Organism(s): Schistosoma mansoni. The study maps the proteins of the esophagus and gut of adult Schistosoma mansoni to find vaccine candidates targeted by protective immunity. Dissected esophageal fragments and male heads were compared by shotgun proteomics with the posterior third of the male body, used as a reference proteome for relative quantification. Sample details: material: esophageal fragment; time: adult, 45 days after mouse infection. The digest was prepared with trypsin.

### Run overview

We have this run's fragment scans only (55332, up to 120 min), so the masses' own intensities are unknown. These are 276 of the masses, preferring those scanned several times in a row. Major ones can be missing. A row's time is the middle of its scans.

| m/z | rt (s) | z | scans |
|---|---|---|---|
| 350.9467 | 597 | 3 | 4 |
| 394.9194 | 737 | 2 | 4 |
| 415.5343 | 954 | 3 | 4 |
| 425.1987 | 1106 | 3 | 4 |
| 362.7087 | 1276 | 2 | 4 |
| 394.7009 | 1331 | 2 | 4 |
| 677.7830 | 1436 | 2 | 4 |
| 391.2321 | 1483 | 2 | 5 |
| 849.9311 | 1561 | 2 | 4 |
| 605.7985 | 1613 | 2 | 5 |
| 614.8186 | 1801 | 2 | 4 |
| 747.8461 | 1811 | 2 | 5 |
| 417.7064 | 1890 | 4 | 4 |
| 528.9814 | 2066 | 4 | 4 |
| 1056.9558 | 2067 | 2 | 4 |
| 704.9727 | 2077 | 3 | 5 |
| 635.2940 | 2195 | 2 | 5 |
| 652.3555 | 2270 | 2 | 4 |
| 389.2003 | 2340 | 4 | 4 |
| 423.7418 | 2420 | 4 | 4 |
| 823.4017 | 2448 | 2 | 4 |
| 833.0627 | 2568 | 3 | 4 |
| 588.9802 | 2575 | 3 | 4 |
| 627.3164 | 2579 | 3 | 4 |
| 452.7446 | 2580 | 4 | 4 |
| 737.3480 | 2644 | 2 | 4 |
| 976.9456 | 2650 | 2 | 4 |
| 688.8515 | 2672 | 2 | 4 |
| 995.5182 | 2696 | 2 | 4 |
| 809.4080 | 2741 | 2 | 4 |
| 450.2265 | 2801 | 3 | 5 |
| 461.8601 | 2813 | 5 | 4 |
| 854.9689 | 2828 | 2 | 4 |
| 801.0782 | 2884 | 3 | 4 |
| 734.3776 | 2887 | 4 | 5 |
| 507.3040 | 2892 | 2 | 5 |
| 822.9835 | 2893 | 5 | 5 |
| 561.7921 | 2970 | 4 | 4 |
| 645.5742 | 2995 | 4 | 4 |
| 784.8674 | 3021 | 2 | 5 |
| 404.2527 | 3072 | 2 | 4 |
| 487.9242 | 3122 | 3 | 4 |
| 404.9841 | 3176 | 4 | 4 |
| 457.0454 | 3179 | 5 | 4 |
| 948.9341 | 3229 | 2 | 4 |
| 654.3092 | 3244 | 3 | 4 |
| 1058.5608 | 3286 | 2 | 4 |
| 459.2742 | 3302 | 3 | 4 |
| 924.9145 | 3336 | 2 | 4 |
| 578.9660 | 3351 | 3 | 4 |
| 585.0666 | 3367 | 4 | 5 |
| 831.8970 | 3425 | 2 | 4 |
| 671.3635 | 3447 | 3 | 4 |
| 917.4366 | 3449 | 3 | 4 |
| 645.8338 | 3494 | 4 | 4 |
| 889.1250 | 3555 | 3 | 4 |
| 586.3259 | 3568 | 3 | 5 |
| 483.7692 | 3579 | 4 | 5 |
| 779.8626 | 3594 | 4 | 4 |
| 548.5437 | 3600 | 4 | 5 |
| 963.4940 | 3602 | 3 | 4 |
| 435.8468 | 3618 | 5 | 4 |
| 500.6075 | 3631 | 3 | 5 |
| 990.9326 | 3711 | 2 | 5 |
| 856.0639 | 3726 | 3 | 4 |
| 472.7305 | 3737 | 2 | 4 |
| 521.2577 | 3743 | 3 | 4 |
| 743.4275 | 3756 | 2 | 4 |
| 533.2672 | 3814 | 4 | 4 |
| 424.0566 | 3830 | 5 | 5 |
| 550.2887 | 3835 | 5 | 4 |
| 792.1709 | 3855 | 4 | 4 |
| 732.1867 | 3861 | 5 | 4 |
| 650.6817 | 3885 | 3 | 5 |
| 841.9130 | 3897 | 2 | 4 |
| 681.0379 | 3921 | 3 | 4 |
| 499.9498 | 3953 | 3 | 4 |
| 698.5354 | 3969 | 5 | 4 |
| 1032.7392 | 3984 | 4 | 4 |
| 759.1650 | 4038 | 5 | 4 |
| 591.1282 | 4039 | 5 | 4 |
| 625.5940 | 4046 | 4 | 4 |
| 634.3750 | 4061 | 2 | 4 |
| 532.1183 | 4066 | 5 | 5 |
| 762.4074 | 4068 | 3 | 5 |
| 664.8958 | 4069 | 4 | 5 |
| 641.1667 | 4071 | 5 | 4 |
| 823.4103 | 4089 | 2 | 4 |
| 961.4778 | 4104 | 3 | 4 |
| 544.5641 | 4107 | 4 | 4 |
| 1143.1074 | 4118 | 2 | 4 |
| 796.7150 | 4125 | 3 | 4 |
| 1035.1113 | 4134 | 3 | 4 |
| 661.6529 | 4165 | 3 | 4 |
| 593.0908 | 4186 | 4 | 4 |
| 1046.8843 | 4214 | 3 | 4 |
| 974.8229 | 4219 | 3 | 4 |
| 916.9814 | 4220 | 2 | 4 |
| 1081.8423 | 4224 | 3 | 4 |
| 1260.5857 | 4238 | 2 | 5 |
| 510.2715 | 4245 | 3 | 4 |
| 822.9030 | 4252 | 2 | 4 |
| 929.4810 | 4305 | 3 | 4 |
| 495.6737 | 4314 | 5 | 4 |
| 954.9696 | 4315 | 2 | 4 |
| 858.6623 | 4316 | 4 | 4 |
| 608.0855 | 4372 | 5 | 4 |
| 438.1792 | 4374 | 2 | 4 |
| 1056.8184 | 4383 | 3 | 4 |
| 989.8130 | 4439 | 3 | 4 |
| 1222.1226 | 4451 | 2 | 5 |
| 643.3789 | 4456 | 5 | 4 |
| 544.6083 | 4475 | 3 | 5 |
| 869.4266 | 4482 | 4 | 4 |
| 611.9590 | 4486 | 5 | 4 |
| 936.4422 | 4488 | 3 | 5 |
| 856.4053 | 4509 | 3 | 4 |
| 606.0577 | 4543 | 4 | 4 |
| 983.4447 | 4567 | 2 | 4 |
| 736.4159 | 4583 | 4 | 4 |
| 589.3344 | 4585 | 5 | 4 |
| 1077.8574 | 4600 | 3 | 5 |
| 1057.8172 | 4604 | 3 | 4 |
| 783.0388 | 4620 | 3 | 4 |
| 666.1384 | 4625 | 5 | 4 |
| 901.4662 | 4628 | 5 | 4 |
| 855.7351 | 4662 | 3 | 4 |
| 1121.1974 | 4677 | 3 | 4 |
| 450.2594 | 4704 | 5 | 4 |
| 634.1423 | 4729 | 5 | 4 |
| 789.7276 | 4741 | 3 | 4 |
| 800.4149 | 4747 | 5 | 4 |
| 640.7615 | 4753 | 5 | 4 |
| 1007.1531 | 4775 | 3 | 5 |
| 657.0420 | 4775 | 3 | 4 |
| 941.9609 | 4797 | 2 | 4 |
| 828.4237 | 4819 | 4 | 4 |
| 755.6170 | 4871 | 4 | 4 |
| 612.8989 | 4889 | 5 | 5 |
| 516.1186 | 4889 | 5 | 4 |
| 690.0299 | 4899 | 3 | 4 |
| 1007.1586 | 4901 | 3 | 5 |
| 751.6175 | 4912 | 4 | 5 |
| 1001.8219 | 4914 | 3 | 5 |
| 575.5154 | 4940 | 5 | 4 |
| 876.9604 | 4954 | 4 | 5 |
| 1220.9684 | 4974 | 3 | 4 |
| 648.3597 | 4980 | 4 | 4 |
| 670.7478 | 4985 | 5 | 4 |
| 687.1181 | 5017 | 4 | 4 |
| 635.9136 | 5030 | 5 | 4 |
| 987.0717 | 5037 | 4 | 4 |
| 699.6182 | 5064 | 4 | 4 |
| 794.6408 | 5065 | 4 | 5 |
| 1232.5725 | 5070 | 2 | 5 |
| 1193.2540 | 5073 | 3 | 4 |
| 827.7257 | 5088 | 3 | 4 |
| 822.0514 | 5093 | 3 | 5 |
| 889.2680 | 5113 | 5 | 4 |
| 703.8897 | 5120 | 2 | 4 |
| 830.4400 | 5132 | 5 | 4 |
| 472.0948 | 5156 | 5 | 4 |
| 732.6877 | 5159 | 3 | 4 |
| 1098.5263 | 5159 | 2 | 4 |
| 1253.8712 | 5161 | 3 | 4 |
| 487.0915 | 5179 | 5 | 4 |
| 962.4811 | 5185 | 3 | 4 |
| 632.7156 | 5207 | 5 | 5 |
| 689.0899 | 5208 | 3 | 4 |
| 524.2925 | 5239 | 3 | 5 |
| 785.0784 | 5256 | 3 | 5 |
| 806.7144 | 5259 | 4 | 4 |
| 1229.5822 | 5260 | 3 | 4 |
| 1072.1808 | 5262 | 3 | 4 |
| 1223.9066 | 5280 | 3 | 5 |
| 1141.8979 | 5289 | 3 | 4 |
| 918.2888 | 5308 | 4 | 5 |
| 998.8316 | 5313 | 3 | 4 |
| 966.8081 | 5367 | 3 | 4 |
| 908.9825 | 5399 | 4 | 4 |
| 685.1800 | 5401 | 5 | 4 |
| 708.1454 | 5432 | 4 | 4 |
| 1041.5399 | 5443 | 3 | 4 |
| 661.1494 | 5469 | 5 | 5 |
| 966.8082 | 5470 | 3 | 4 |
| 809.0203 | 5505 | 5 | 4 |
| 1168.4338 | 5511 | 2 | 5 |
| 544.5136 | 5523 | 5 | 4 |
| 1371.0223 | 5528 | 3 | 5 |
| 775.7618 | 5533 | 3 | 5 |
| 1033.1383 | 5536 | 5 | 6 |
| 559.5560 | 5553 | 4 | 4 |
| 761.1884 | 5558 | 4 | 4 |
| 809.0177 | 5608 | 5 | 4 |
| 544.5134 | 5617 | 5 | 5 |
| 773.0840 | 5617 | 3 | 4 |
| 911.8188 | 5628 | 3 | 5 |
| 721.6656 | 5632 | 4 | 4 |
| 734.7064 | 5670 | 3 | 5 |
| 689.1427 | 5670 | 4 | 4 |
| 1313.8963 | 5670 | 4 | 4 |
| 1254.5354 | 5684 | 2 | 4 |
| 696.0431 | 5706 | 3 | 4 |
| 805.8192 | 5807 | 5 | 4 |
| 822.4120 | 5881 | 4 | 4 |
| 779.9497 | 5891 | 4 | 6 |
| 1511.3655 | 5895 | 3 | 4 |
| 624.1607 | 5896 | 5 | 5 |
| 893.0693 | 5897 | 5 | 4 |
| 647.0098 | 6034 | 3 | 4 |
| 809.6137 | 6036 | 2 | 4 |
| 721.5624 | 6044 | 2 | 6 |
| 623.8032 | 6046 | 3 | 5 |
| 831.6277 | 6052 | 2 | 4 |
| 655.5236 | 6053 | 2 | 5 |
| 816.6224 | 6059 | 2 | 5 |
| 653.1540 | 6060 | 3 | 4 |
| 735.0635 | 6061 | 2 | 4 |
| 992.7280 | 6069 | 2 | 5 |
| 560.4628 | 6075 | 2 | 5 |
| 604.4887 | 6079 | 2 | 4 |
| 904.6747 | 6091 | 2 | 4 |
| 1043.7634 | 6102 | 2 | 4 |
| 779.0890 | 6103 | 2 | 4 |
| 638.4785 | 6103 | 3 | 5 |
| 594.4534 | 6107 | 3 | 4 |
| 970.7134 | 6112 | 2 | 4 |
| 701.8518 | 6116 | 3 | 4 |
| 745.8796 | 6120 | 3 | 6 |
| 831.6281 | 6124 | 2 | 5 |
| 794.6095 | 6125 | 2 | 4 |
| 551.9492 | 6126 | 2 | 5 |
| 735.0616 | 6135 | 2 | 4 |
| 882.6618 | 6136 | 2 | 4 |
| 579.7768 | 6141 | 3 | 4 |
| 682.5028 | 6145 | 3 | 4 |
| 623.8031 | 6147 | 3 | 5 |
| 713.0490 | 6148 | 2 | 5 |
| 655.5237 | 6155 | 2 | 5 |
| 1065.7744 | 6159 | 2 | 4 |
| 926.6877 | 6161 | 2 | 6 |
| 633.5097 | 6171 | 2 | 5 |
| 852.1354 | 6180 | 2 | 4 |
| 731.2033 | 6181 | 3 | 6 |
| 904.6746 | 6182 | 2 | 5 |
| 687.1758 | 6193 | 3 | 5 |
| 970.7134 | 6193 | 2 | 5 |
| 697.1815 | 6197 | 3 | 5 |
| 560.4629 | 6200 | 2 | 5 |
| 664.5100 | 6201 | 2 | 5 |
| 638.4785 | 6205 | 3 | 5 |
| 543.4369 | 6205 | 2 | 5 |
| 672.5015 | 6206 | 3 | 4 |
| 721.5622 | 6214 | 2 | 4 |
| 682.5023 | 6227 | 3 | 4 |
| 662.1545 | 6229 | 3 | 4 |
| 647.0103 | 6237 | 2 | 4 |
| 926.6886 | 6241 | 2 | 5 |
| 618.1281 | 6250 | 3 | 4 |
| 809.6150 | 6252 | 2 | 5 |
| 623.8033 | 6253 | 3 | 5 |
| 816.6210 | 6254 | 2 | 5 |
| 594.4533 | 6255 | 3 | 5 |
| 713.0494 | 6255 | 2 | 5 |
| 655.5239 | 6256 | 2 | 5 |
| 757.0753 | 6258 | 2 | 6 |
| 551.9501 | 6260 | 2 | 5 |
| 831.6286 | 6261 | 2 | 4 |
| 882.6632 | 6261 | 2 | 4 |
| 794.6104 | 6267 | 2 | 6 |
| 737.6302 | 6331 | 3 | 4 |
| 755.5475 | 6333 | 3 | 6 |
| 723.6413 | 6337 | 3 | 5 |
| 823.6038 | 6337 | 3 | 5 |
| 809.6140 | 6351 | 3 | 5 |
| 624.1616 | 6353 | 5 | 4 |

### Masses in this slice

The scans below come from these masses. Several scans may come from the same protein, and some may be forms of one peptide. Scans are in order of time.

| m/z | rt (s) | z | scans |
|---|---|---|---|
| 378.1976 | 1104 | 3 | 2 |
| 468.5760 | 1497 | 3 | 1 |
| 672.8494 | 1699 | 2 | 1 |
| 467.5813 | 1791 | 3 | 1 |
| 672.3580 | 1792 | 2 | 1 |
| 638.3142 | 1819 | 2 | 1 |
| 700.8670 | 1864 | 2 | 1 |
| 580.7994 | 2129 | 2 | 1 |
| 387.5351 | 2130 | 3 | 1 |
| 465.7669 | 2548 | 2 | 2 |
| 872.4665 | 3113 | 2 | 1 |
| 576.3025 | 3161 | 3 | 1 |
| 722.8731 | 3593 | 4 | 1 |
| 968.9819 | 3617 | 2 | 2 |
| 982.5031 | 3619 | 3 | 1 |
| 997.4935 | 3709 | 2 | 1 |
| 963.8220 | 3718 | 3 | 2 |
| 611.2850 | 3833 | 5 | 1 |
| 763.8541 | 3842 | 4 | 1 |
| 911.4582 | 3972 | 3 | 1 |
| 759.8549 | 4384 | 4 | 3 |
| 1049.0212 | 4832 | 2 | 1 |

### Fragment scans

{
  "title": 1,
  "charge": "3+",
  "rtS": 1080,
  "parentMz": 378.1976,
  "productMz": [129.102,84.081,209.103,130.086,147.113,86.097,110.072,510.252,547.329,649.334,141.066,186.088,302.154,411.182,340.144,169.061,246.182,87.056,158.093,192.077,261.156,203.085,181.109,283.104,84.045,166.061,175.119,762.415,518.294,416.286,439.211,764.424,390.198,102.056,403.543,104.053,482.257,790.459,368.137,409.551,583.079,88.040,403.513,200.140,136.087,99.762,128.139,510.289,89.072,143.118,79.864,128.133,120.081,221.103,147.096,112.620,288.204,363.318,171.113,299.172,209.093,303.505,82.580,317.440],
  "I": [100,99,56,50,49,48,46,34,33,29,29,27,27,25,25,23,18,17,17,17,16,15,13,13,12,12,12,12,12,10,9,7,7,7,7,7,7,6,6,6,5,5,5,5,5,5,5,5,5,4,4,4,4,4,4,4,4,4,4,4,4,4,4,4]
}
Possible sequences:
  ANANLMKENK [99%]
Protein: Paramyosin (P06198)
Peak annotations: {"imm. E-H2O": 84.045, "imm. K-NH3": 84.081, "imm. L/I": 86.097, "imm. N": 87.056, "imm. E": 102.056, "imm. M": 104.053, "y(1)-H2O": 129.102, "y(1)-NH3": 130.086, "y(1)": 147.113, "a(2)": 158.093, "b(2)-NH3": 169.061, "b(2)": 186.088, "y(2)": 261.156, "ANL internal": 299.172, "y(3)": 390.198, "y(4)": 518.294, "y(5)": 649.334, "y(6)": 762.415}

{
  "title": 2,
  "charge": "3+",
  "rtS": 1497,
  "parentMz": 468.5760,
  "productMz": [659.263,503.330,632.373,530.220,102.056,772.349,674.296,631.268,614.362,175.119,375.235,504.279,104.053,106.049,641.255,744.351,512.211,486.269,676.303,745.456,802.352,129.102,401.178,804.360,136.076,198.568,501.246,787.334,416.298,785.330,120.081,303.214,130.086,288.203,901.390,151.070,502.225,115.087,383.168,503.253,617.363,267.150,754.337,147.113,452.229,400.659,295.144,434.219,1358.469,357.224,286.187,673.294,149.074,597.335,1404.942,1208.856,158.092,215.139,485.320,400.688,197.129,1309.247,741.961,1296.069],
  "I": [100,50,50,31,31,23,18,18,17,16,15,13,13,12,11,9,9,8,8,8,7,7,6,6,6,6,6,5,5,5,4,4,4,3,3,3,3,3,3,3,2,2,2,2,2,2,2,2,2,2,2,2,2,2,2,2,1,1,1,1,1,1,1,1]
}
Possible sequences:
  ERDEELESLRK [99%]
Protein: Paramyosin (P06198)
Peak annotations: {"a(1)": 102.056, "y(1)-H2O": 129.102, "y(1)-NH3": 130.086, "y(1)": 147.113, "y(2)-NH3": 286.187, "y(2)": 303.214, "SLR internal": 357.224, "b(3)-H2O": 383.168, "b(3)": 401.178, "y(3)": 416.298, "y(4)-H2O": 485.320, "ESLR internal": 486.269, "a(4)": 502.225, "y(4)": 503.330, "b(4)-H2O": 512.211, "b(4)": 530.220, "y(5)-H2O": 614.362, "a(5)": 631.268, "y(5)": 632.373, "b(5)-H2O": 641.255, "b(5)": 659.263, "a(6)": 744.351, "y(6)": 745.456, "b(6)-H2O": 754.337, "b(6)": 772.349, "b(7)": 901.390}

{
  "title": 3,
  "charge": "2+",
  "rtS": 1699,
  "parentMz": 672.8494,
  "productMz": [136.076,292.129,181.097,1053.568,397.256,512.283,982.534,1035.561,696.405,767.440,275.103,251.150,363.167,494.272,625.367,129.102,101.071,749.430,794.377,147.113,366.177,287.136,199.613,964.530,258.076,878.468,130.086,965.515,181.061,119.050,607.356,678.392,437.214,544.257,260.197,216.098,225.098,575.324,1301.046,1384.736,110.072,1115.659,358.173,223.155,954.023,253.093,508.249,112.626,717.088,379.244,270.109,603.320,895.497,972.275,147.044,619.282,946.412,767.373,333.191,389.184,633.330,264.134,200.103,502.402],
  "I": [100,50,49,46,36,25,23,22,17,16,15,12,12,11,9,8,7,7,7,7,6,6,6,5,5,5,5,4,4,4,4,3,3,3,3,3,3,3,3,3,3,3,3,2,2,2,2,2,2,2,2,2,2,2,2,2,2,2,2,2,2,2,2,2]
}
Possible sequences:
  YQASQAALN[Deamidated]HLK [99%]
Protein: Paramyosin (P06198)
Peak annotations: {"imm. Q": 101.071, "imm. H": 110.072, "y(1)-H2O": 129.102, "y(1)-NH3": 130.086, "imm. Y": 136.076, "y(1)": 147.113, "QA internal": 200.103, "SQ internal": 216.098, "HL-CO internal": 223.155, "N[Deamidated]H-CO internal": 225.098, "HL internal": 251.150, "N[Deamidated]H internal": 253.093, "y(2)": 260.197, "a(2)": 264.134, "b(2)-NH3": 275.103, "QAS internal": 287.136, "b(2)": 292.129, "ASQA internal": 358.173, "b(3)": 363.167, "LN[Deamidated]H internal": 366.177, "y(3)-H2O": 379.244, "y(3)": 397.256, "ALN[Deamidated]H internal": 437.214, "y(4)-H2O": 494.272, "y(4)": 512.283, "y(5)": 625.367, "y(6)": 696.405, "y(7)": 767.440, "y(8)-NH3": 878.468, "y(8)": 895.497, "y(9)-H2O": 964.530, "y(9)": 982.534, "y(10)-H2O": 1035.561, "y(10)": 1053.568}

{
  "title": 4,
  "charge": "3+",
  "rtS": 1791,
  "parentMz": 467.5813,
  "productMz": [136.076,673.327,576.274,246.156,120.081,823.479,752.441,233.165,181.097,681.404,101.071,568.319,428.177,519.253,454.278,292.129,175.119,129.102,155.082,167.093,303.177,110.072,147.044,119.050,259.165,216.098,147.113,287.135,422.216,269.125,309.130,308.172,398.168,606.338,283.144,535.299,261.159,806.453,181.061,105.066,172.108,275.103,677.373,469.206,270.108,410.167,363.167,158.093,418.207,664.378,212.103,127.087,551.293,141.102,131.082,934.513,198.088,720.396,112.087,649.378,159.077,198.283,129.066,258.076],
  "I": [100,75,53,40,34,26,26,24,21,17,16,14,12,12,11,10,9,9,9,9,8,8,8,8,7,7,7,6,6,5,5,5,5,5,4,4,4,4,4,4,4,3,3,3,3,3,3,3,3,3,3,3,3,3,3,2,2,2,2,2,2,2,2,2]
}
Compared with scan 3, this peptide measures about 56.04 Da heavier. Shared peaks include scan 3's b(2), b(3) and y(1). Shifted by that mass: that scan's y(4) to 568.319, y(5) to 681.404, y(6) to 752.441, y(7) to 823.479.
Possible sequences:
  YQASQAALNH[Carbamidomethyl]LK [75%]
Protein: Paramyosin (P06198), if the peptide is right
Peak annotations: {"imm. Q": 101.071, "imm. H": 110.072, "y(1)-H2O": 129.102, "imm. Y": 136.076, "y(1)": 147.113, "QAS-H2O internal": 269.125, "b(2)-NH3": 275.103, "QAS internal": 287.135, "b(2)": 292.129, "b(3)": 363.167, "LNH[Carbamidomethyl] internal": 422.216, "y(3)": 454.278, "LNH[Carbamidomethyl]L internal": 535.299, "y(4)-NH3": 551.293, "y(4)": 568.319, "y(5)-NH3": 664.378, "y(5)": 681.404, "y(6)": 752.441, "y(7)-NH3": 806.453, "y(7)": 823.479, "y(8)-NH3": 934.513}

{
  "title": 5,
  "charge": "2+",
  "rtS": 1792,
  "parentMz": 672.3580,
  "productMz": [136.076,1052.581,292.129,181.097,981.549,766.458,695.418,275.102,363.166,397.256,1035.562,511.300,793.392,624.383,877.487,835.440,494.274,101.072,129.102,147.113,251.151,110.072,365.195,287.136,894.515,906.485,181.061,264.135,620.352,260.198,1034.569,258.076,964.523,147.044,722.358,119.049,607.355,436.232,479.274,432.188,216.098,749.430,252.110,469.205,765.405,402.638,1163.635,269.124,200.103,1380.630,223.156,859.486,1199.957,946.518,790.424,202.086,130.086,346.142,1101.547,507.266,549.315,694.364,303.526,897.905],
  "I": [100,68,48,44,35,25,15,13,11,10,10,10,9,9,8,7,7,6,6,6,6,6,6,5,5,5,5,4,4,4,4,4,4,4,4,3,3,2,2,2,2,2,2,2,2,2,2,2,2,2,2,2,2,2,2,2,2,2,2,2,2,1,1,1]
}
Compared with scan 3, this peptide measures about 0.98 Da lighter. Recurring here: that scan's b(2), b(3), y(1), y(2) and y(3). Moved by the same mass: scan 3's y(4) to 511.300, y(5) to 624.383, y(6) to 695.418, y(7) to 766.458, y(8) to 894.515.
Possible sequences:
  YQASQAALNHLK [99%]
Protein: Paramyosin (P06198)
Peak annotations: {"imm. Q": 101.072, "imm. H": 110.072, "y(1)-H2O": 129.102, "y(1)-NH3": 130.086, "imm. Y": 136.076, "y(1)": 147.113, "QA internal": 200.103, "SQ internal": 216.098, "HL-CO internal": 223.156, "HL internal": 251.151, "NH internal": 252.110, "y(2)": 260.198, "a(2)": 264.135, "QAS-H2O internal": 269.124, "b(2)-NH3": 275.102, "QAS internal": 287.136, "b(2)": 292.129, "b(3)-NH3": 346.142, "b(3)": 363.166, "LNH internal": 365.195, "y(3)": 397.256, "b(4)-H2O": 432.188, "ALNH internal": 436.232, "y(4)-NH3": 494.274, "y(4)": 511.300, "y(5)-NH3": 607.355, "y(5)": 624.383, "y(6)": 695.418, "y(7)-NH3": 749.430, "y(7)": 766.458, "y(8)-NH3": 877.487, "y(8)": 894.515, "y(9)-NH3": 964.523, "y(9)": 981.549, "y(10)-H2O": 1034.569, "y(10)-NH3": 1035.562, "y(10)": 1052.581}

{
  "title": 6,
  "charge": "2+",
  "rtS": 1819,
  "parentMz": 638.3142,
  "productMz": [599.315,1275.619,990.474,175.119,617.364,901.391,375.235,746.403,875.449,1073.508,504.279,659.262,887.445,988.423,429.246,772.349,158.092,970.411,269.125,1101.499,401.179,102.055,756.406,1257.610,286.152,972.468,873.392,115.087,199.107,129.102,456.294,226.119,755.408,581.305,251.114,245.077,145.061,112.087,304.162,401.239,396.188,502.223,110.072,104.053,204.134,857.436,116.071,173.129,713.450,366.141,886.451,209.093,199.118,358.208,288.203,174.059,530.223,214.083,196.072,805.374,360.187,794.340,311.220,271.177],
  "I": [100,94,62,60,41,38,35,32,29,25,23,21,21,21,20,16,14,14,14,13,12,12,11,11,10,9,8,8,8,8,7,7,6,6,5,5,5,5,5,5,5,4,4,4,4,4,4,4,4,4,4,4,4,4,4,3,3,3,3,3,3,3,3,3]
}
Compared with scan 2, this peptide measures about 128.09 Da lighter. The peaks in common include scan 2's b(3), b(4), b(5), b(6) and b(7). Shifted by that mass: scan 2's y(2) to 175.119 (y(1) here), y(3) to 288.203 (y(2) here), y(4) to 375.235 (y(3) here), y(5) to 504.279 (y(4) here), y(6) to 617.364 (y(5) here).
Possible sequences:
  ERDEELESLR [99%]
Protein: Paramyosin (P06198)
Peak annotations: {"a(1)": 102.055, "imm. R-NH3": 112.087, "y(1)-NH3": 158.092, "y(1)": 175.119, "DE internal": 245.077, "b(2)-NH3": 269.125, "y(2)-NH3": 271.177, "b(2)": 286.152, "y(2)": 288.203, "y(3)-NH3": 358.208, "y(3)": 375.235, "b(3)": 401.179, "a(4)": 502.223, "y(4)": 504.279, "b(4)": 530.223, "y(5)": 617.364, "b(5)": 659.262, "y(6)": 746.403, "b(6)": 772.349, "y(7)-H2O": 857.436, "a(7)": 873.392, "y(7)": 875.449, "b(7)": 901.391, "b(8)-H2O": 970.411, "y(8)-H2O": 972.468, "b(8)": 988.423, "y(8)": 990.474, "a(9)": 1073.508, "b(9)": 1101.499, "precursor": 1275.619}

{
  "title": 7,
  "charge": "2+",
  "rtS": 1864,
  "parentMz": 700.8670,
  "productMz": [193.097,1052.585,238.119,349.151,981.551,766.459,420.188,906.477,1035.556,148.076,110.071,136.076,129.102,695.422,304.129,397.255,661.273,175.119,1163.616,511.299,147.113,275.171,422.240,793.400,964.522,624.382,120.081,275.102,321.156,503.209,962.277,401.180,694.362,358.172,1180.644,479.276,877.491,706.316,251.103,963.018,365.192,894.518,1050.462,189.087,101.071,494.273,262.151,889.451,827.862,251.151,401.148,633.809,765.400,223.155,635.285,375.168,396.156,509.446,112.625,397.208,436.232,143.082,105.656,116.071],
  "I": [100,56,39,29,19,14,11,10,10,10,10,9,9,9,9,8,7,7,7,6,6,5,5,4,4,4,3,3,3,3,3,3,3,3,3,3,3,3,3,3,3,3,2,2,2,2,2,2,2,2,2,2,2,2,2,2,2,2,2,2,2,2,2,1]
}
Compared with scan 5, this peptide measures about 57.02 Da heavier. Shared peaks include scan 5's y(3), y(4), y(5), y(6), y(7), y(8), y(9) and y(10). Moved by the same mass: scan 5's b(2) to 349.151, b(3) to 420.188.
Possible sequences:
  [Carbamidomethyl]-YQASQAALNHLK [85%]
Protein: Paramyosin (P06198)
Peak annotations: {"imm. Q": 101.071, "imm. H": 110.071, "y(1)-H2O": 129.102, "imm. Y": 136.076, "AA internal": 143.082, "y(1)": 147.113, "a(1)": 193.097, "HL-CO internal": 223.155, "HL internal": 251.151, "a(2)": 321.156, "b(2)": 349.151, "ASQA internal": 358.172, "LNH internal": 365.192, "y(3)": 397.255, "b(3)": 420.188, "ALNH internal": 436.232, "y(4)-NH3": 494.273, "y(4)": 511.299, "y(5)": 624.382, "b(5)": 635.285, "y(6)": 695.422, "b(6)": 706.316, "y(7)": 766.459, "y(8)-NH3": 877.491, "y(8)": 894.518, "y(9)-NH3": 964.522, "y(9)": 981.551, "y(10)-NH3": 1035.556, "y(10)": 1052.585, "y(11)-NH3": 1163.616, "y(11)": 1180.644}

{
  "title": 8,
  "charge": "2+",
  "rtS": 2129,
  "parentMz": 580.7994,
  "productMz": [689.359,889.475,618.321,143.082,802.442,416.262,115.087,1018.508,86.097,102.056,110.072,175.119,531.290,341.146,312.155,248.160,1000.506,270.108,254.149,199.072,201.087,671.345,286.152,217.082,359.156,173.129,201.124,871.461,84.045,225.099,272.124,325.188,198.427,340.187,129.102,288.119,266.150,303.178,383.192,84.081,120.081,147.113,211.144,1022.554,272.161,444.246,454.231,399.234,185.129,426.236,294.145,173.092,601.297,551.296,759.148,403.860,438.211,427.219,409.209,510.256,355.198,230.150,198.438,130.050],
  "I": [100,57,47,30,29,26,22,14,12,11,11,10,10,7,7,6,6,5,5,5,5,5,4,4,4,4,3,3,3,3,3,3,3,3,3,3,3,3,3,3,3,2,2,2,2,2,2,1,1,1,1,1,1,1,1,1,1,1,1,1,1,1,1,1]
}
Possible sequences:
  AAESLASDLQR [99%]
Protein: Paramyosin (P06198)
Peak annotations: {"imm. E-H2O": 84.045, "imm. L/I": 86.097, "imm. E": 102.056, "a(2)": 115.087, "b(2)": 143.082, "AE-CO internal": 173.092, "SL-CO internal": 173.129, "y(1)": 175.119, "LA internal": 185.129, "ES-H2O internal": 199.072, "AE internal": 201.087, "SL internal": 201.124, "ES internal": 217.082, "SLA-H2O internal": 254.149, "AES-H2O internal": 270.108, "b(3)": 272.124, "SLA internal": 272.161, "y(2)-NH3": 286.152, "AES internal": 288.119, "y(2)": 303.178, "b(4)-H2O": 341.146, "b(4)": 359.156, "y(3)-NH3": 399.234, "y(3)": 416.262, "b(5)-H2O": 454.231, "y(4)": 531.290, "y(5)-NH3": 601.297, "y(5)": 618.321, "y(6)-H2O": 671.345, "y(6)": 689.359, "y(7)": 802.442, "y(8)-H2O": 871.461, "y(8)": 889.475, "y(9)-H2O": 1000.506, "y(9)": 1018.508}
Probably co-isolated: HSVNIVFDTK [z=2] - y(1) 147.113, b(2) 225.099, y(2) 248.160, b(4) 438.211, y(4) 510.256, b(5) 551.296, y(9) 1022.554

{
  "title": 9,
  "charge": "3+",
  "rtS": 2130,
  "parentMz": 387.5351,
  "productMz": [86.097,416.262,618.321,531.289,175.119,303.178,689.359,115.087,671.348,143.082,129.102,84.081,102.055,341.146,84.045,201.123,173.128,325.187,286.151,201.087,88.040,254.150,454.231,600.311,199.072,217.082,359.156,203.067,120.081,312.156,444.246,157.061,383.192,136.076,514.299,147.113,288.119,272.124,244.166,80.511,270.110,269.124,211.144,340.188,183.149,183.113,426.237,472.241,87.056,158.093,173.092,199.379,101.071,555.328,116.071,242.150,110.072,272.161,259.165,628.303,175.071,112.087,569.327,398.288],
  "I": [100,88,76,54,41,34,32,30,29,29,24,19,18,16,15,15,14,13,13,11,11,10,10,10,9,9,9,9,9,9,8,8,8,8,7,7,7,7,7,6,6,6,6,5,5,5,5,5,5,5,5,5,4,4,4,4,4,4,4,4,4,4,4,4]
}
Same neutral mass as scan 8, in a different charge state and at about the same time. Shared peaks include scan 8's b(3), b(4), y(1), y(2), y(3), y(4), y(5) and y(6).
Possible sequences:
  AAESLASDLQR [99%]
Protein: Paramyosin (P06198)
Peak annotations: {"imm. E-H2O": 84.045, "imm. L/I": 86.097, "imm. D": 88.040, "imm. Q": 101.071, "imm. E": 102.055, "imm. R-NH3": 112.087, "a(2)": 115.087, "b(2)": 143.082, "y(1)-NH3": 158.093, "AE-CO internal": 173.092, "SL-CO internal": 173.128, "SD-CO internal": 175.071, "y(1)": 175.119, "SL-H2O internal": 183.113, "ES-H2O internal": 199.072, "AE internal": 201.087, "SL internal": 201.123, "SD internal": 203.067, "ES internal": 217.082, "LQ internal": 242.150, "SLA-H2O internal": 254.150, "AES-H2O internal": 270.110, "b(3)": 272.124, "SLA internal": 272.161, "y(2)-NH3": 286.151, "AES internal": 288.119, "y(2)": 303.178, "b(4)-H2O": 341.146, "b(4)": 359.156, "y(3)": 416.262, "a(5)": 444.246, "b(5)-H2O": 454.231, "b(5)": 472.241, "y(4)": 531.289, "y(5)-H2O": 600.311, "y(5)": 618.321, "y(6)-H2O": 671.348, "y(6)": 689.359}

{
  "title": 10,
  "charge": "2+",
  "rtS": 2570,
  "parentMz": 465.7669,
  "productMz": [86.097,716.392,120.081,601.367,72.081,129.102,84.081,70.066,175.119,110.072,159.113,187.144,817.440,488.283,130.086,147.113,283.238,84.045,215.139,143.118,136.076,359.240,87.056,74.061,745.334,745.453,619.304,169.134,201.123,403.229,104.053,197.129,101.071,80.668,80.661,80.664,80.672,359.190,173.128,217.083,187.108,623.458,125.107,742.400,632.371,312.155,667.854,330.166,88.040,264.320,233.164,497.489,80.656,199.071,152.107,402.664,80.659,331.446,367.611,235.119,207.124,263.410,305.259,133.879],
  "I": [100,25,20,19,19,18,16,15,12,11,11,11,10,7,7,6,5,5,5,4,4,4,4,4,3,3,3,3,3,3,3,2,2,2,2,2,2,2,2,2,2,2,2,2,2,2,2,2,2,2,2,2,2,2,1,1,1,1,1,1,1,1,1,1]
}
Possible sequences:
  LTDLEALR [99%]
Protein: Paramyosin (P06198)
Peak annotations: {"imm. T": 74.061, "imm. E-H2O": 84.045, "imm. L/I": 86.097, "imm. D": 88.040, "y(1)": 175.119, "a(2)": 187.144, "b(2)-H2O": 197.129, "TD-H2O internal": 199.071, "b(2)": 215.139, "TD internal": 217.083, "b(3)-H2O": 312.155, "b(3)": 330.166, "y(3)": 359.240, "y(4)": 488.283, "y(5)": 601.367, "y(6)": 716.392, "y(7)": 817.440}

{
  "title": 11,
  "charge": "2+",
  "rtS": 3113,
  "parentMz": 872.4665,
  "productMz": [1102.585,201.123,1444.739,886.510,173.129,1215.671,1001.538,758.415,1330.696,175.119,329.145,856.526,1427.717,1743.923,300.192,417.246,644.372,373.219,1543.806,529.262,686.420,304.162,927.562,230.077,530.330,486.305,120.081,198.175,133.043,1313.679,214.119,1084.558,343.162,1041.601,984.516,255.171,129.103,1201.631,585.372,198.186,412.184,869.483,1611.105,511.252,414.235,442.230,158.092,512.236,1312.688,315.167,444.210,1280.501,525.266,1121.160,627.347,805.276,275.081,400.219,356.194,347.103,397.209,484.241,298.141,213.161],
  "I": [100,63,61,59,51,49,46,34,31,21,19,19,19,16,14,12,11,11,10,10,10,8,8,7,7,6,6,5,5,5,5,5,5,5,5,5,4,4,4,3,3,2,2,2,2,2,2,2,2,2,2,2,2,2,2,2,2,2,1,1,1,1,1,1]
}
Possible sequences:
  SLVNDLTDKNNLLER [99%]
Protein: Paramyosin (P06198)
Peak annotations: {"y(1)-NH3": 158.092, "a(2)": 173.129, "y(1)": 175.119, "b(2)": 201.123, "LV internal": 213.161, "VN internal": 214.119, "ND internal": 230.077, "b(3)": 300.192, "y(2)": 304.162, "VND internal": 329.145, "NDL internal": 343.162, "b(4)-NH3": 397.209, "y(3)-NH3": 400.219, "b(4)": 414.235, "y(3)": 417.246, "LVND internal": 442.230, "NDLT internal": 444.210, "b(5)-H2O": 511.252, "b(5)-NH3": 512.236, "b(5)": 529.262, "y(4)": 530.330, "y(5)-NH3": 627.347, "y(5)": 644.372, "y(6)": 758.415, "y(7)-NH3": 869.483, "y(7)": 886.510, "y(8)-NH3": 984.516, "y(8)": 1001.538, "y(9)": 1102.585, "y(10)": 1215.671, "y(11)-H2O": 1312.688, "y(11)-NH3": 1313.679, "y(11)": 1330.696, "y(12)-NH3": 1427.717, "y(12)": 1444.739, "y(13)": 1543.806, "precursor": 1743.923}
Probably co-isolated: ADC[Carbamidomethyl]LDKSDEGSSFC[Carbamidomethyl]NAGLTVIPTR [z=3] - b(3) 347.103, y(3) 373.219, y(4) 486.305, y(5) 585.372, y(6) 686.420, y(8) 856.526, y(9) 927.562, y(10) 1041.601, y(11) 1201.631

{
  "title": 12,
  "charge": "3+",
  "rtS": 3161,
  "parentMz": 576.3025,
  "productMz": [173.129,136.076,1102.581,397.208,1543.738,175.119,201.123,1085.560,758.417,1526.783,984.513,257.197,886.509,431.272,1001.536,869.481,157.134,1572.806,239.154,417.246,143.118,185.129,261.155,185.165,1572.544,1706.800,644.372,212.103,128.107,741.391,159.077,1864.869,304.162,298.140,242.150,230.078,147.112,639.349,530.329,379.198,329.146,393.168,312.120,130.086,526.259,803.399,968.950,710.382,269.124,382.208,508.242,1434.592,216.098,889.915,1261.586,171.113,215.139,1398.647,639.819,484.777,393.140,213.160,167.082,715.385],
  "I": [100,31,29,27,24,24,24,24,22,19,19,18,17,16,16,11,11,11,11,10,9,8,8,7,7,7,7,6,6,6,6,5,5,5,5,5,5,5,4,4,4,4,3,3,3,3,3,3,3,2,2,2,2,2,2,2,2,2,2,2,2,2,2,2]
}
Possible sequences: no peptide assigned

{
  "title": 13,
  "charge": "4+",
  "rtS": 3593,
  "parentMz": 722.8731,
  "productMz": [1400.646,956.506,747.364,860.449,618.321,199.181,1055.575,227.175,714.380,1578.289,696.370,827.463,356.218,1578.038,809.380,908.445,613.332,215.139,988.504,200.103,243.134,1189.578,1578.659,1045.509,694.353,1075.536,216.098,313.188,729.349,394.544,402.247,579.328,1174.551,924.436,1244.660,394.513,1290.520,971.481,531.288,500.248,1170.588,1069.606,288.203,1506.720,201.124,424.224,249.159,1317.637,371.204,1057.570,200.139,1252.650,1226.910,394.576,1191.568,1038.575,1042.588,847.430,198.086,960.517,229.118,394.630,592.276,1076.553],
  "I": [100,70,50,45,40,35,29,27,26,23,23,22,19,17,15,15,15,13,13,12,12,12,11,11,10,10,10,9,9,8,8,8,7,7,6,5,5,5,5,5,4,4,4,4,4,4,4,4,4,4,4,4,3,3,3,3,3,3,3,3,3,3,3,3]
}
Possible sequences:
  RVDELTIEVNTLTSQNSQLESENLR [99%]
Protein: Paramyosin (P06198)
Peak annotations: {"NT-H2O internal": 198.086, "EV-CO internal": 201.124, "LT internal": 215.139, "NT internal": 216.098, "EV internal": 229.118, "EL internal": 243.134, "y(2)": 288.203, "b(3)": 371.204, "y(3)": 402.247, "b(4)": 500.248, "y(4)": 531.288, "b(5)": 613.332, "y(5)": 618.321, "b(6)-H2O": 696.370, "b(6)": 714.380, "y(6)-H2O": 729.349, "y(6)": 747.364, "b(7)": 827.463, "y(7)": 860.449, "y(16)-H2O^2+": 908.445, "b(8)": 956.506, "y(8)-NH3": 971.481, "y(8)": 988.504, "b(9)": 1055.575, "y(9)": 1075.536, "b(21)-H2O^2+": 1170.588, "y(10)": 1189.578, "b(11)-H2O": 1252.650, "y(11)": 1317.637}
Probably co-isolated: LLELAQVPEEHVDDFASVR [z=3] - b(2) 227.175, b(3) 356.218, y(5) 579.328, y(6) 694.353, y(7) 809.380, y(9) 1045.509, y(10) 1174.551, y(12) 1400.646

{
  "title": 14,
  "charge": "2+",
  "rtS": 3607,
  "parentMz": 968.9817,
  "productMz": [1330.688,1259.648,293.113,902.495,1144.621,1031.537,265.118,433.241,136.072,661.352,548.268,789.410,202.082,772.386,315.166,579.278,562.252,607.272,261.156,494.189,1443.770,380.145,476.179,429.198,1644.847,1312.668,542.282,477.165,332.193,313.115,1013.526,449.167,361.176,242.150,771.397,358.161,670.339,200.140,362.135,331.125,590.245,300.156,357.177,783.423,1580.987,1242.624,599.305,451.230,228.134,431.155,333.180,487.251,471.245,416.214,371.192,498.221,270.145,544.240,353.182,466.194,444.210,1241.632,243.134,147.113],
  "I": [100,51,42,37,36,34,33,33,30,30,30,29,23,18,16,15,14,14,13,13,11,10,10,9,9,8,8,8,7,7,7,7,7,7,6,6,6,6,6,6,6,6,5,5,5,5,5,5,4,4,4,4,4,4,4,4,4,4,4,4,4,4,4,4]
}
Possible sequences:
  YESNIADLEIQLDTANK [99%]
Protein: Paramyosin (P06198)
Peak annotations: {"y(1)": 147.113, "NI-CO internal": 200.140, "SN internal": 202.082, "NI internal": 228.134, "IQ internal": 242.150, "LE internal": 243.134, "y(2)": 261.156, "a(2)": 265.118, "b(2)": 293.113, "IAD internal": 300.156, "ESN-H2O internal": 313.115, "y(3)-NH3": 315.166, "ESN internal": 331.125, "y(3)": 332.193, "EIQ-H2O internal": 353.182, "QLD internal": 357.177, "DLE internal": 358.161, "b(3)-H2O": 362.135, "EIQ internal": 371.192, "b(3)": 380.145, "y(4)-NH3": 416.214, "ADLE internal": 429.198, "y(4)": 433.241, "ESNI internal": 444.210, "a(4)": 466.194, "DLEI internal": 471.245, "b(4)-H2O": 476.179, "b(4)-NH3": 477.165, "b(4)": 494.189, "y(5)": 548.268, "a(5)": 579.278, "b(5)-NH3": 590.245, "b(5)": 607.272, "y(6)": 661.352, "y(7)-H2O": 771.397, "y(7)-NH3": 772.386, "y(7)": 789.410, "y(8)": 902.495, "y(9)-H2O": 1013.526, "y(9)": 1031.537, "y(10)": 1144.621, "y(11)-H2O": 1241.632, "y(11)-NH3": 1242.624, "y(11)": 1259.648, "y(12)-H2O": 1312.668, "y(12)": 1330.688, "y(13)": 1443.770, "y(15)": 1644.847}

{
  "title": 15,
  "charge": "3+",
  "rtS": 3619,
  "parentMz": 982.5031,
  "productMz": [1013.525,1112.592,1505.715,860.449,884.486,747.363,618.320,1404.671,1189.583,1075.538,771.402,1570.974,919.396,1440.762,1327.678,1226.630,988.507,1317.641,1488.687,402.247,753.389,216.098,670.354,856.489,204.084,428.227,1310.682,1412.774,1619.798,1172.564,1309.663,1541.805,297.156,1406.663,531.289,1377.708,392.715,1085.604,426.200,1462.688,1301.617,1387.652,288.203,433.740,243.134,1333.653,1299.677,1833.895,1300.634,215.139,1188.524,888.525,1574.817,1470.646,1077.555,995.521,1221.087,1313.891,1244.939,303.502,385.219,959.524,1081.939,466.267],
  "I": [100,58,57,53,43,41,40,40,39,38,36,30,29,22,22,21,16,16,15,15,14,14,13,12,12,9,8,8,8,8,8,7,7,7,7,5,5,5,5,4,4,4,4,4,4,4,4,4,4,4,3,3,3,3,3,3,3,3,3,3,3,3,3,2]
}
Against scan 13, this peptide measures about 57.02 Da heavier. Shared peaks include that scan's y(4), y(5), y(6), y(7), y(8), y(9), y(10) and y(11). Moved by the same mass: scan 13's b(3) to 428.227, b(5) to 670.354, b(6) to 771.402, b(7) to 884.486, b(8) to 1013.525.
Possible sequences:
  [Carbamidomethyl]-RVDELTIEVNTLTSQNSQLESENLR [60%]
Protein: Paramyosin (P06198), if the peptide is right
Peak annotations: {"LT internal": 215.139, "NT internal": 216.098, "EL internal": 243.134, "y(2)": 288.203, "y(3)-NH3": 385.219, "y(3)": 402.247, "b(3)": 428.227, "b(7)-H2O^2+": 433.740, "y(4)": 531.289, "y(5)": 618.320, "b(5)": 670.354, "y(6)": 747.363, "b(6)-H2O": 753.389, "b(6)": 771.402, "a(7)": 856.489, "y(7)": 860.449, "b(7)": 884.486, "y(8)": 988.507, "b(8)-H2O": 995.521, "b(8)": 1013.525, "y(9)": 1075.538, "b(9)": 1112.592, "y(10)-NH3": 1172.564, "y(10)": 1189.583, "b(10)": 1226.630, "b(11)-H2O": 1309.663, "y(11)": 1317.641, "b(11)": 1327.678, "y(12)-NH3": 1387.652, "y(12)": 1404.671, "a(12)": 1412.774, "b(12)": 1440.762, "y(13)-NH3": 1488.687, "y(13)": 1505.715, "b(13)": 1541.805, "y(16)": 1833.895}

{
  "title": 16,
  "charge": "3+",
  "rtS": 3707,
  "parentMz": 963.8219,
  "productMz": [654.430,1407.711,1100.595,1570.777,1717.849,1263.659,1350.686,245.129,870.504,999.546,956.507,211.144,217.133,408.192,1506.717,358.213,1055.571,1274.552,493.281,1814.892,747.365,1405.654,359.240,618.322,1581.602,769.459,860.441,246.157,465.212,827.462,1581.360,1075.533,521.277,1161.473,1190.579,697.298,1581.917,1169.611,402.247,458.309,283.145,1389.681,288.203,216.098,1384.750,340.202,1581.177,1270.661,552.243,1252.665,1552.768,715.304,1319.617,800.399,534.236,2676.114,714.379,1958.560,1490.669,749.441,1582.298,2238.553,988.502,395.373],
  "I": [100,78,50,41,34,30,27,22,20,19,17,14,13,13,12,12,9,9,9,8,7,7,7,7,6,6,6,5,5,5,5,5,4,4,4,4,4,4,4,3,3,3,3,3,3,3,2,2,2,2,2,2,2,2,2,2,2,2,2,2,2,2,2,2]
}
Relative to scan 13, the neutral mass is about 0.98 Da heavier. Shared peaks include that scan's b(9), y(2), y(3), y(5), y(6), y(7), y(8) and y(9). Shifted by that mass: that scan's y(10) to 1190.579.
Possible sequences:
  RVDELTIEVNTLTSQN[Deamidated]SQLESENLR [95%]
Protein: Paramyosin (P06198)
Peak annotations: {"y(2)": 288.203, "y(3)": 402.247, "y(5)": 618.322, "b(6)": 714.379, "y(6)": 747.365, "b(7)": 827.462, "y(7)": 860.441, "b(8)": 956.507, "y(8)": 988.502, "b(9)": 1055.571, "y(9)": 1075.533, "b(10)": 1169.611, "y(10)": 1190.579, "b(11)-H2O": 1252.665, "b(11)": 1270.661, "y(12)": 1405.654, "y(13)": 1506.717, "b(16)": 1814.892}

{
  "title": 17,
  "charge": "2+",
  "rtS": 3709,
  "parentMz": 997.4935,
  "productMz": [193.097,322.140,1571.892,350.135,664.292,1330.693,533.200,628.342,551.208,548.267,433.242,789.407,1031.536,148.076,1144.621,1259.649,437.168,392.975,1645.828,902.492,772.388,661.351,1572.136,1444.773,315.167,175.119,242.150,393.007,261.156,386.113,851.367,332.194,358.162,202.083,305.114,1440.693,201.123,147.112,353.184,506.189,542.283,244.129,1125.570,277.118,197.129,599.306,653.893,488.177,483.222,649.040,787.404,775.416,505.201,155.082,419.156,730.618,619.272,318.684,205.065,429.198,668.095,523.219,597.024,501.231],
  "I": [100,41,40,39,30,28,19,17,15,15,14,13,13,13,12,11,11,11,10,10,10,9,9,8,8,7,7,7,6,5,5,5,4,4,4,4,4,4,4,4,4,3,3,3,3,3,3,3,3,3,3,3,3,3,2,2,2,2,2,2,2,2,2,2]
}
Relative to scan 14, the neutral mass is about 57.02 Da heavier. Shared peaks include scan 14's y(5), y(6), y(7), y(8), y(9), y(10), y(11) and y(12). Shifted by that mass: that scan's b(2) to 350.135, b(3) to 437.168, b(4) to 551.208, b(5) to 664.292.
Possible sequences:
  [Carbamidomethyl]-YESNIADLEIQLDTANK [75%]
Protein: Paramyosin (P06198), if the peptide is right
Peak annotations: {"y(1)": 147.112, "a(1)": 193.097, "SN internal": 202.083, "IQ internal": 242.150, "y(2)-NH3": 244.129, "y(2)": 261.156, "y(3)-NH3": 315.167, "a(2)": 322.140, "y(3)": 332.194, "b(2)": 350.135, "DLE internal": 358.162, "b(3)-H2O": 419.156, "ADLE internal": 429.198, "y(4)": 433.242, "b(3)": 437.168, "b(4)-H2O": 533.200, "y(5)": 548.267, "b(4)": 551.208, "y(6)": 661.351, "b(5)": 664.292, "y(7)-NH3": 772.388, "y(7)": 789.407, "y(8)": 902.492, "y(9)": 1031.536, "y(10)": 1144.621, "y(11)": 1259.649, "y(12)": 1330.693}

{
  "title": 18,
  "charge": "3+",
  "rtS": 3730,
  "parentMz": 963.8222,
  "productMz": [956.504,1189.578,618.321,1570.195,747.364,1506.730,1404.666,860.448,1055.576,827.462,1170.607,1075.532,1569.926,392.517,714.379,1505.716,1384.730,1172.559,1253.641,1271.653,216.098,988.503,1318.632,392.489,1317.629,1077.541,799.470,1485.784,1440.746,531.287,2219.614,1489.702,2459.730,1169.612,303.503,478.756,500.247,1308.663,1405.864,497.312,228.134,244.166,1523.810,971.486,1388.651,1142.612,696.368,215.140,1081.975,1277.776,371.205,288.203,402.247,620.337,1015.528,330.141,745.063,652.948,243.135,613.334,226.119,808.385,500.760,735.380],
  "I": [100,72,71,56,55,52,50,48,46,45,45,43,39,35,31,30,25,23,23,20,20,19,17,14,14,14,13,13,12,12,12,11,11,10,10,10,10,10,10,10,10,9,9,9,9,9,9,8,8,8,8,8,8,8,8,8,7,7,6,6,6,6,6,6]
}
The same precursor as scan 16 and at about the same time. A modification may sit on another residue here, which would move the fragments between the two sites. The peaks in common include that scan's b(9), y(2), y(3), y(5), y(6), y(7), y(8) and y(9).
Possible sequences:
  RVDELTIEVN[Deamidated]TLTSQNSQLESENLR [99%]
Protein: Paramyosin (P06198)
Peak annotations: {"LT internal": 215.140, "SQ internal": 216.098, "NL internal": 228.134, "EL internal": 243.135, "y(2)": 288.203, "SQN internal": 330.141, "b(3)": 371.205, "y(3)": 402.247, "b(8)^2+": 478.756, "b(4)": 500.247, "y(4)": 531.287, "b(5)": 613.334, "y(5)": 618.321, "b(6)-H2O": 696.368, "b(6)": 714.379, "y(6)": 747.364, "a(7)": 799.470, "b(7)": 827.462, "y(7)": 860.448, "b(8)": 956.504, "y(8)-NH3": 971.486, "y(8)": 988.503, "b(9)": 1055.576, "y(9)": 1075.532, "a(10)": 1142.612, "b(10)": 1170.607, "y(10)-NH3": 1172.559, "y(10)": 1189.578, "b(11)-H2O": 1253.641, "b(11)": 1271.653, "y(11)": 1317.629, "y(11) isotope": 1318.632, "b(12)": 1384.730, "y(12)": 1404.666, "b(13)": 1485.784, "y(13)": 1505.716, "y(13) isotope": 1506.730}

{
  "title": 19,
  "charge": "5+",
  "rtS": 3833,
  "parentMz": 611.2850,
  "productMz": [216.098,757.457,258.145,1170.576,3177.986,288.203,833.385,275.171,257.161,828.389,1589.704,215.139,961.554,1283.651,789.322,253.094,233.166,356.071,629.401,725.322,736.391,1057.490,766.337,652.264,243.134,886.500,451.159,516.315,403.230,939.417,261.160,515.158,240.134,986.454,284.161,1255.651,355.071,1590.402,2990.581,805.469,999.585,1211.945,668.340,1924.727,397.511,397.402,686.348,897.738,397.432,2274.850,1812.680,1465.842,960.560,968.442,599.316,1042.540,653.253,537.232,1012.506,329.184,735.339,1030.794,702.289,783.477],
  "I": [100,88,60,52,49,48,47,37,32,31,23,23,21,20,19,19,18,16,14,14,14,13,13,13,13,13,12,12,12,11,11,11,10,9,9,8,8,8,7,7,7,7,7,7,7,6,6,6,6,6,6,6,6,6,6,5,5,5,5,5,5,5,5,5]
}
Possible sequences:
  SQLEAERDNLASALHDAEEALHDM[Oxidation]DQK [60%]
Protein: Paramyosin (P06198), if the peptide is right
Peak annotations: {"b(2)": 216.098, "y(2)-H2O": 257.161, "y(2)-NH3": 258.145, "y(2)": 275.171, "b(3)": 329.184, "HDM[Oxidation]D internal": 515.158, "y(4)": 537.232, "y(5)": 652.264, "y(6)-CH4SO": 725.322, "y(6)": 789.322}

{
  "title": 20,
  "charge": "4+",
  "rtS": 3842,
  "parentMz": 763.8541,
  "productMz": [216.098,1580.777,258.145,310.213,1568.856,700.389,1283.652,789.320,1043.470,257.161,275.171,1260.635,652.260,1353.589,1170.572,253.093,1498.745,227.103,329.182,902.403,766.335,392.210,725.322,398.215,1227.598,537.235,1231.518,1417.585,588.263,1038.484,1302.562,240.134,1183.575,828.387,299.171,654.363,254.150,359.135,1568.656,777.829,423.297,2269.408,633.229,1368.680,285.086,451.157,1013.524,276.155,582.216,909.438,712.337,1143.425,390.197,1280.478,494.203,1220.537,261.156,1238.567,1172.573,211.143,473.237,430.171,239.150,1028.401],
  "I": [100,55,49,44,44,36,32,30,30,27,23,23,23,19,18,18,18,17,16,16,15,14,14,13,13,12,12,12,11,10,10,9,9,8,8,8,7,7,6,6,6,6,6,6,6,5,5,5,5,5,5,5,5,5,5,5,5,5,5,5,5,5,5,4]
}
Possible sequences:
  SQLEAERDNLASALHDAEEALHDM[Oxidation]DQK [99%]
Protein: Paramyosin (P06198)
Peak annotations: {"b(2)": 216.098, "HD internal": 253.093, "y(2)-H2O": 257.161, "y(2)-NH3": 258.145, "y(2)": 275.171, "NLA internal": 299.171, "b(3)": 329.182, "y(3)": 390.197, "y(4)-CH4SO": 473.237, "y(4)": 537.235, "y(5)-CH4SO": 588.263, "y(5)": 652.260, "y(6)-CH4SO": 725.322, "y(13)^2+": 777.829, "y(6)": 789.320, "y(7)": 902.403, "y(8)-CH4SO": 909.438, "y(9)-CH4SO": 1038.484, "b(9)": 1043.470, "b(11)": 1227.598, "y(10)": 1231.518, "y(11)-CH4SO": 1238.567, "y(11)": 1302.562, "y(12)-CH4SO": 1353.589, "y(12)": 1417.585, "b(14)": 1498.745}

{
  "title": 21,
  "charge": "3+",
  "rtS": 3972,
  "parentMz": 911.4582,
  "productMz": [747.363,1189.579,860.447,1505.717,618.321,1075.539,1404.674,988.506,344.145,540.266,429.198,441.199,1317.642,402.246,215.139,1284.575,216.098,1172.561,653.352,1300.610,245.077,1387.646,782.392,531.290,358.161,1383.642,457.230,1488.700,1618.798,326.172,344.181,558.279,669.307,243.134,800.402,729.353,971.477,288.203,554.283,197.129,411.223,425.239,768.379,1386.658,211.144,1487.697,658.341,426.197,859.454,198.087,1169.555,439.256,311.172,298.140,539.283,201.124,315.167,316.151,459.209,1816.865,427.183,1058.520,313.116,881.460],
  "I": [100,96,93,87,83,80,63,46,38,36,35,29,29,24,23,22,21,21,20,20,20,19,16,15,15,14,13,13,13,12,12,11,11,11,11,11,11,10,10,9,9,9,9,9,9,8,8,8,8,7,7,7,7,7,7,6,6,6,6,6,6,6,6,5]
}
Against scan 13, this peptide measures about 156.11 Da lighter. Shared peaks include scan 13's y(4), y(5), y(6), y(7), y(8), y(9), y(10) and y(11). Moved by the same mass: scan 13's b(4) to 344.145 (b(3) here), b(5) to 457.230 (b(4) here), b(6) to 558.279 (b(5) here), b(8) to 800.402 (b(7) here).
Possible sequences:
  VDELTIEVNTLTSQNSQLESENLR [99%]
Protein: Paramyosin (P06198)
Peak annotations: {"LT-H2O internal": 197.129, "NT-H2O internal": 198.087, "LT internal": 215.139, "NT internal": 216.098, "EL internal": 243.134, "DE internal": 245.077, "y(2)": 288.203, "VNT internal": 315.167, "a(3)": 316.151, "b(3)": 344.145, "ELT internal": 344.181, "DEL internal": 358.161, "y(3)": 402.246, "b(4)": 457.230, "DELT internal": 459.209, "y(4)": 531.290, "b(5)-H2O": 540.266, "b(5)": 558.279, "y(5)": 618.321, "b(6)-H2O": 653.352, "y(6)-H2O": 729.353, "y(6)": 747.363, "b(7)-H2O": 782.392, "b(7)": 800.402, "y(7)": 860.447, "b(8)-H2O": 881.460, "y(8)-NH3": 971.477, "y(8)": 988.506, "y(9)-NH3": 1058.520, "y(9)": 1075.539, "y(10)-NH3": 1172.561, "y(10)": 1189.579, "y(11)-NH3": 1300.610, "y(11)": 1317.642, "y(12)-H2O": 1386.658, "y(12)-NH3": 1387.646, "y(12)": 1404.674, "y(13)-H2O": 1487.697, "y(13)-NH3": 1488.700, "y(13)": 1505.717, "y(14)": 1618.798, "y(16)-NH3": 1816.865}
Probably co-isolated: IDPLVDSQWYLDETK [z=2] - b(3) 326.172, b(4) 439.256, y(6) 768.379, y(9) 1169.555, y(10) 1284.575, y(11) 1383.642

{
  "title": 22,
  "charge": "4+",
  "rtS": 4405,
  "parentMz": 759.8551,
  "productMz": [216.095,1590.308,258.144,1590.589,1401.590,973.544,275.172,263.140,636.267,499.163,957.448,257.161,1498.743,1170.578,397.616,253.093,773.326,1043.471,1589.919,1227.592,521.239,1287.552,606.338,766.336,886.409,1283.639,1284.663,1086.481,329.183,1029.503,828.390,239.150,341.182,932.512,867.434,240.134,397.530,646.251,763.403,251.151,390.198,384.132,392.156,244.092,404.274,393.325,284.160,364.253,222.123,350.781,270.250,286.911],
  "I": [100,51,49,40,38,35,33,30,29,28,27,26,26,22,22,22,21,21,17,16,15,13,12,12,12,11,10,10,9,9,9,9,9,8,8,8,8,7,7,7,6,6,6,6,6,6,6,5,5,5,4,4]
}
Relative to scan 20, this peptide measures about 16.00 Da lighter. The peaks in common include scan 20's b(2), b(3), b(9), b(11), b(14), y(2) and y(3). Shifted by that mass: scan 20's y(4) to 521.239, y(5) to 636.267, y(6) to 773.326, y(7) to 886.409, y(12) to 1401.590.
Possible sequences:
  SQLEAERDNLASALHDAEEALHDMDQK [99%]
Protein: Paramyosin (P06198)
Peak annotations: {"b(2)": 216.095, "DQ internal": 244.092, "LH internal": 251.151, "HD internal": 253.093, "y(2)-H2O": 257.161, "y(2)-NH3": 258.144, "y(2)": 275.172, "b(3)": 329.183, "HDM internal": 384.132, "y(3)": 390.198, "HDMD internal": 499.163, "y(4)": 521.239, "y(5)": 636.267, "y(6)": 773.326, "y(7)": 886.409, "y(8)": 957.448, "b(9)": 1043.471, "y(9)": 1086.481, "b(11)": 1227.592, "y(12)": 1401.590, "b(14)": 1498.743}

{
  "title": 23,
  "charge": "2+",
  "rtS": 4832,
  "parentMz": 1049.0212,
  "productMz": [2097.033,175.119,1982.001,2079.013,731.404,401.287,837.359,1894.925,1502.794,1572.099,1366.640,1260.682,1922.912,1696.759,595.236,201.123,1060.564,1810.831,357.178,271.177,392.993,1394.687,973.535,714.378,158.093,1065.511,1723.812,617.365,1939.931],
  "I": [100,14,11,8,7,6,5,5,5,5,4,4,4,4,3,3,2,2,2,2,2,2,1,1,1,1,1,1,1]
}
Possible sequences:
  DLQSEIESLSLENSELIR with a sodium ion in place of a proton (+21.982 Da); the site is not settled [90%]
Protein: Paramyosin (P06198)
Peak annotations: {"y(1)-NH3": 158.093, "y(1)": 175.119, "a(2)": 201.123, "y(2)-NH3": 271.177, "b(3)": 357.178, "y(3)": 401.287, "b(5)": 595.236, "y(5)": 617.365, "y(6)-NH3": 714.378, "y(6)": 731.404, "b(7)": 837.359, "y(8)": 973.535, "y(9)": 1060.564, "y(11)": 1260.682, "b(12)": 1366.640, "y(13)": 1502.794, "b(15)": 1696.759, "y(15)-NH3": 1723.812, "a(17)": 1894.925, "b(17)": 1922.912, "y(17)": 1982.001, "precursor": 2097.033}

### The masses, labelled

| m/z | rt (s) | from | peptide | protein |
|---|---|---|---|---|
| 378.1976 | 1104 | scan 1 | ANANLMKENK | Paramyosin (P06198) |
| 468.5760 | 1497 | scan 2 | ERDEELESLRK | Paramyosin (P06198) |
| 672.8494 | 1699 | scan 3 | YQASQAALN[Deamidated]HLK | Paramyosin (P06198) |
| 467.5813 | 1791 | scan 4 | YQASQAALNH[Carbamidomethyl]LK (uncertain) | Paramyosin (P06198), if the peptide is right |
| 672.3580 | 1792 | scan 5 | YQASQAALNHLK | Paramyosin (P06198) |
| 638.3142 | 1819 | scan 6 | ERDEELESLR | Paramyosin (P06198) |
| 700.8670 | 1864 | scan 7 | [Carbamidomethyl]-YQASQAALNHLK | Paramyosin (P06198) |
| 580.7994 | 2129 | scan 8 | AAESLASDLQR | Paramyosin (P06198) |
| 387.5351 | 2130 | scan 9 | AAESLASDLQR | Paramyosin (P06198) |
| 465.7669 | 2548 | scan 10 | LTDLEALR | Paramyosin (P06198) |
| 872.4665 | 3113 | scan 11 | SLVNDLTDKNNLLER | Paramyosin (P06198) |
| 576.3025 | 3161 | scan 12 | unknown | - |
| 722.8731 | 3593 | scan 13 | RVDELTIEVNTLTSQNSQLESENLR | Paramyosin (P06198) |
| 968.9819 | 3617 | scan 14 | YESNIADLEIQLDTANK | Paramyosin (P06198) |
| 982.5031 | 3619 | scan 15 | [Carbamidomethyl]-RVDELTIEVNTLTSQNSQLESENLR (uncertain) | Paramyosin (P06198), if the peptide is right |
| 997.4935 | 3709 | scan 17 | [Carbamidomethyl]-YESNIADLEIQLDTANK (uncertain) | Paramyosin (P06198), if the peptide is right |
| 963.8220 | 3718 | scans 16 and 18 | RVDELTIEVN[Deamidated]TLTSQNSQLESENLR | Paramyosin (P06198) |
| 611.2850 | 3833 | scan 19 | SQLEAERDNLASALHDAEEALHDM[Oxidation]DQK (uncertain) | Paramyosin (P06198), if the peptide is right |
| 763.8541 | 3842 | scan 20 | SQLEAERDNLASALHDAEEALHDM[Oxidation]DQK | Paramyosin (P06198) |
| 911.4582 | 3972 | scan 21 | VDELTIEVNTLTSQNSQLESENLR | Paramyosin (P06198) |
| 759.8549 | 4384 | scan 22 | SQLEAERDNLASALHDAEEALHDMDQK | Paramyosin (P06198) |
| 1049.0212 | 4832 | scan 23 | DLQSEIESLSLENSELIR and a sodium ion in place of a proton (+21.982 Da), position not fixed by the fragments | Paramyosin (P06198) |

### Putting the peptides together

- Scans 1, 2, 3, 5, 6, 7, 8, 9, 10, 11, 13, 14, 16, 18, 20, 21, 22 and 23: 12 peptides of Paramyosin (P06198). These scans cover residues 343-360, 364-399, 402-416, 439-485, 494-504 and 535-561 of its 866 residues. Scans 4, 15, 17 and 19 may belong here too.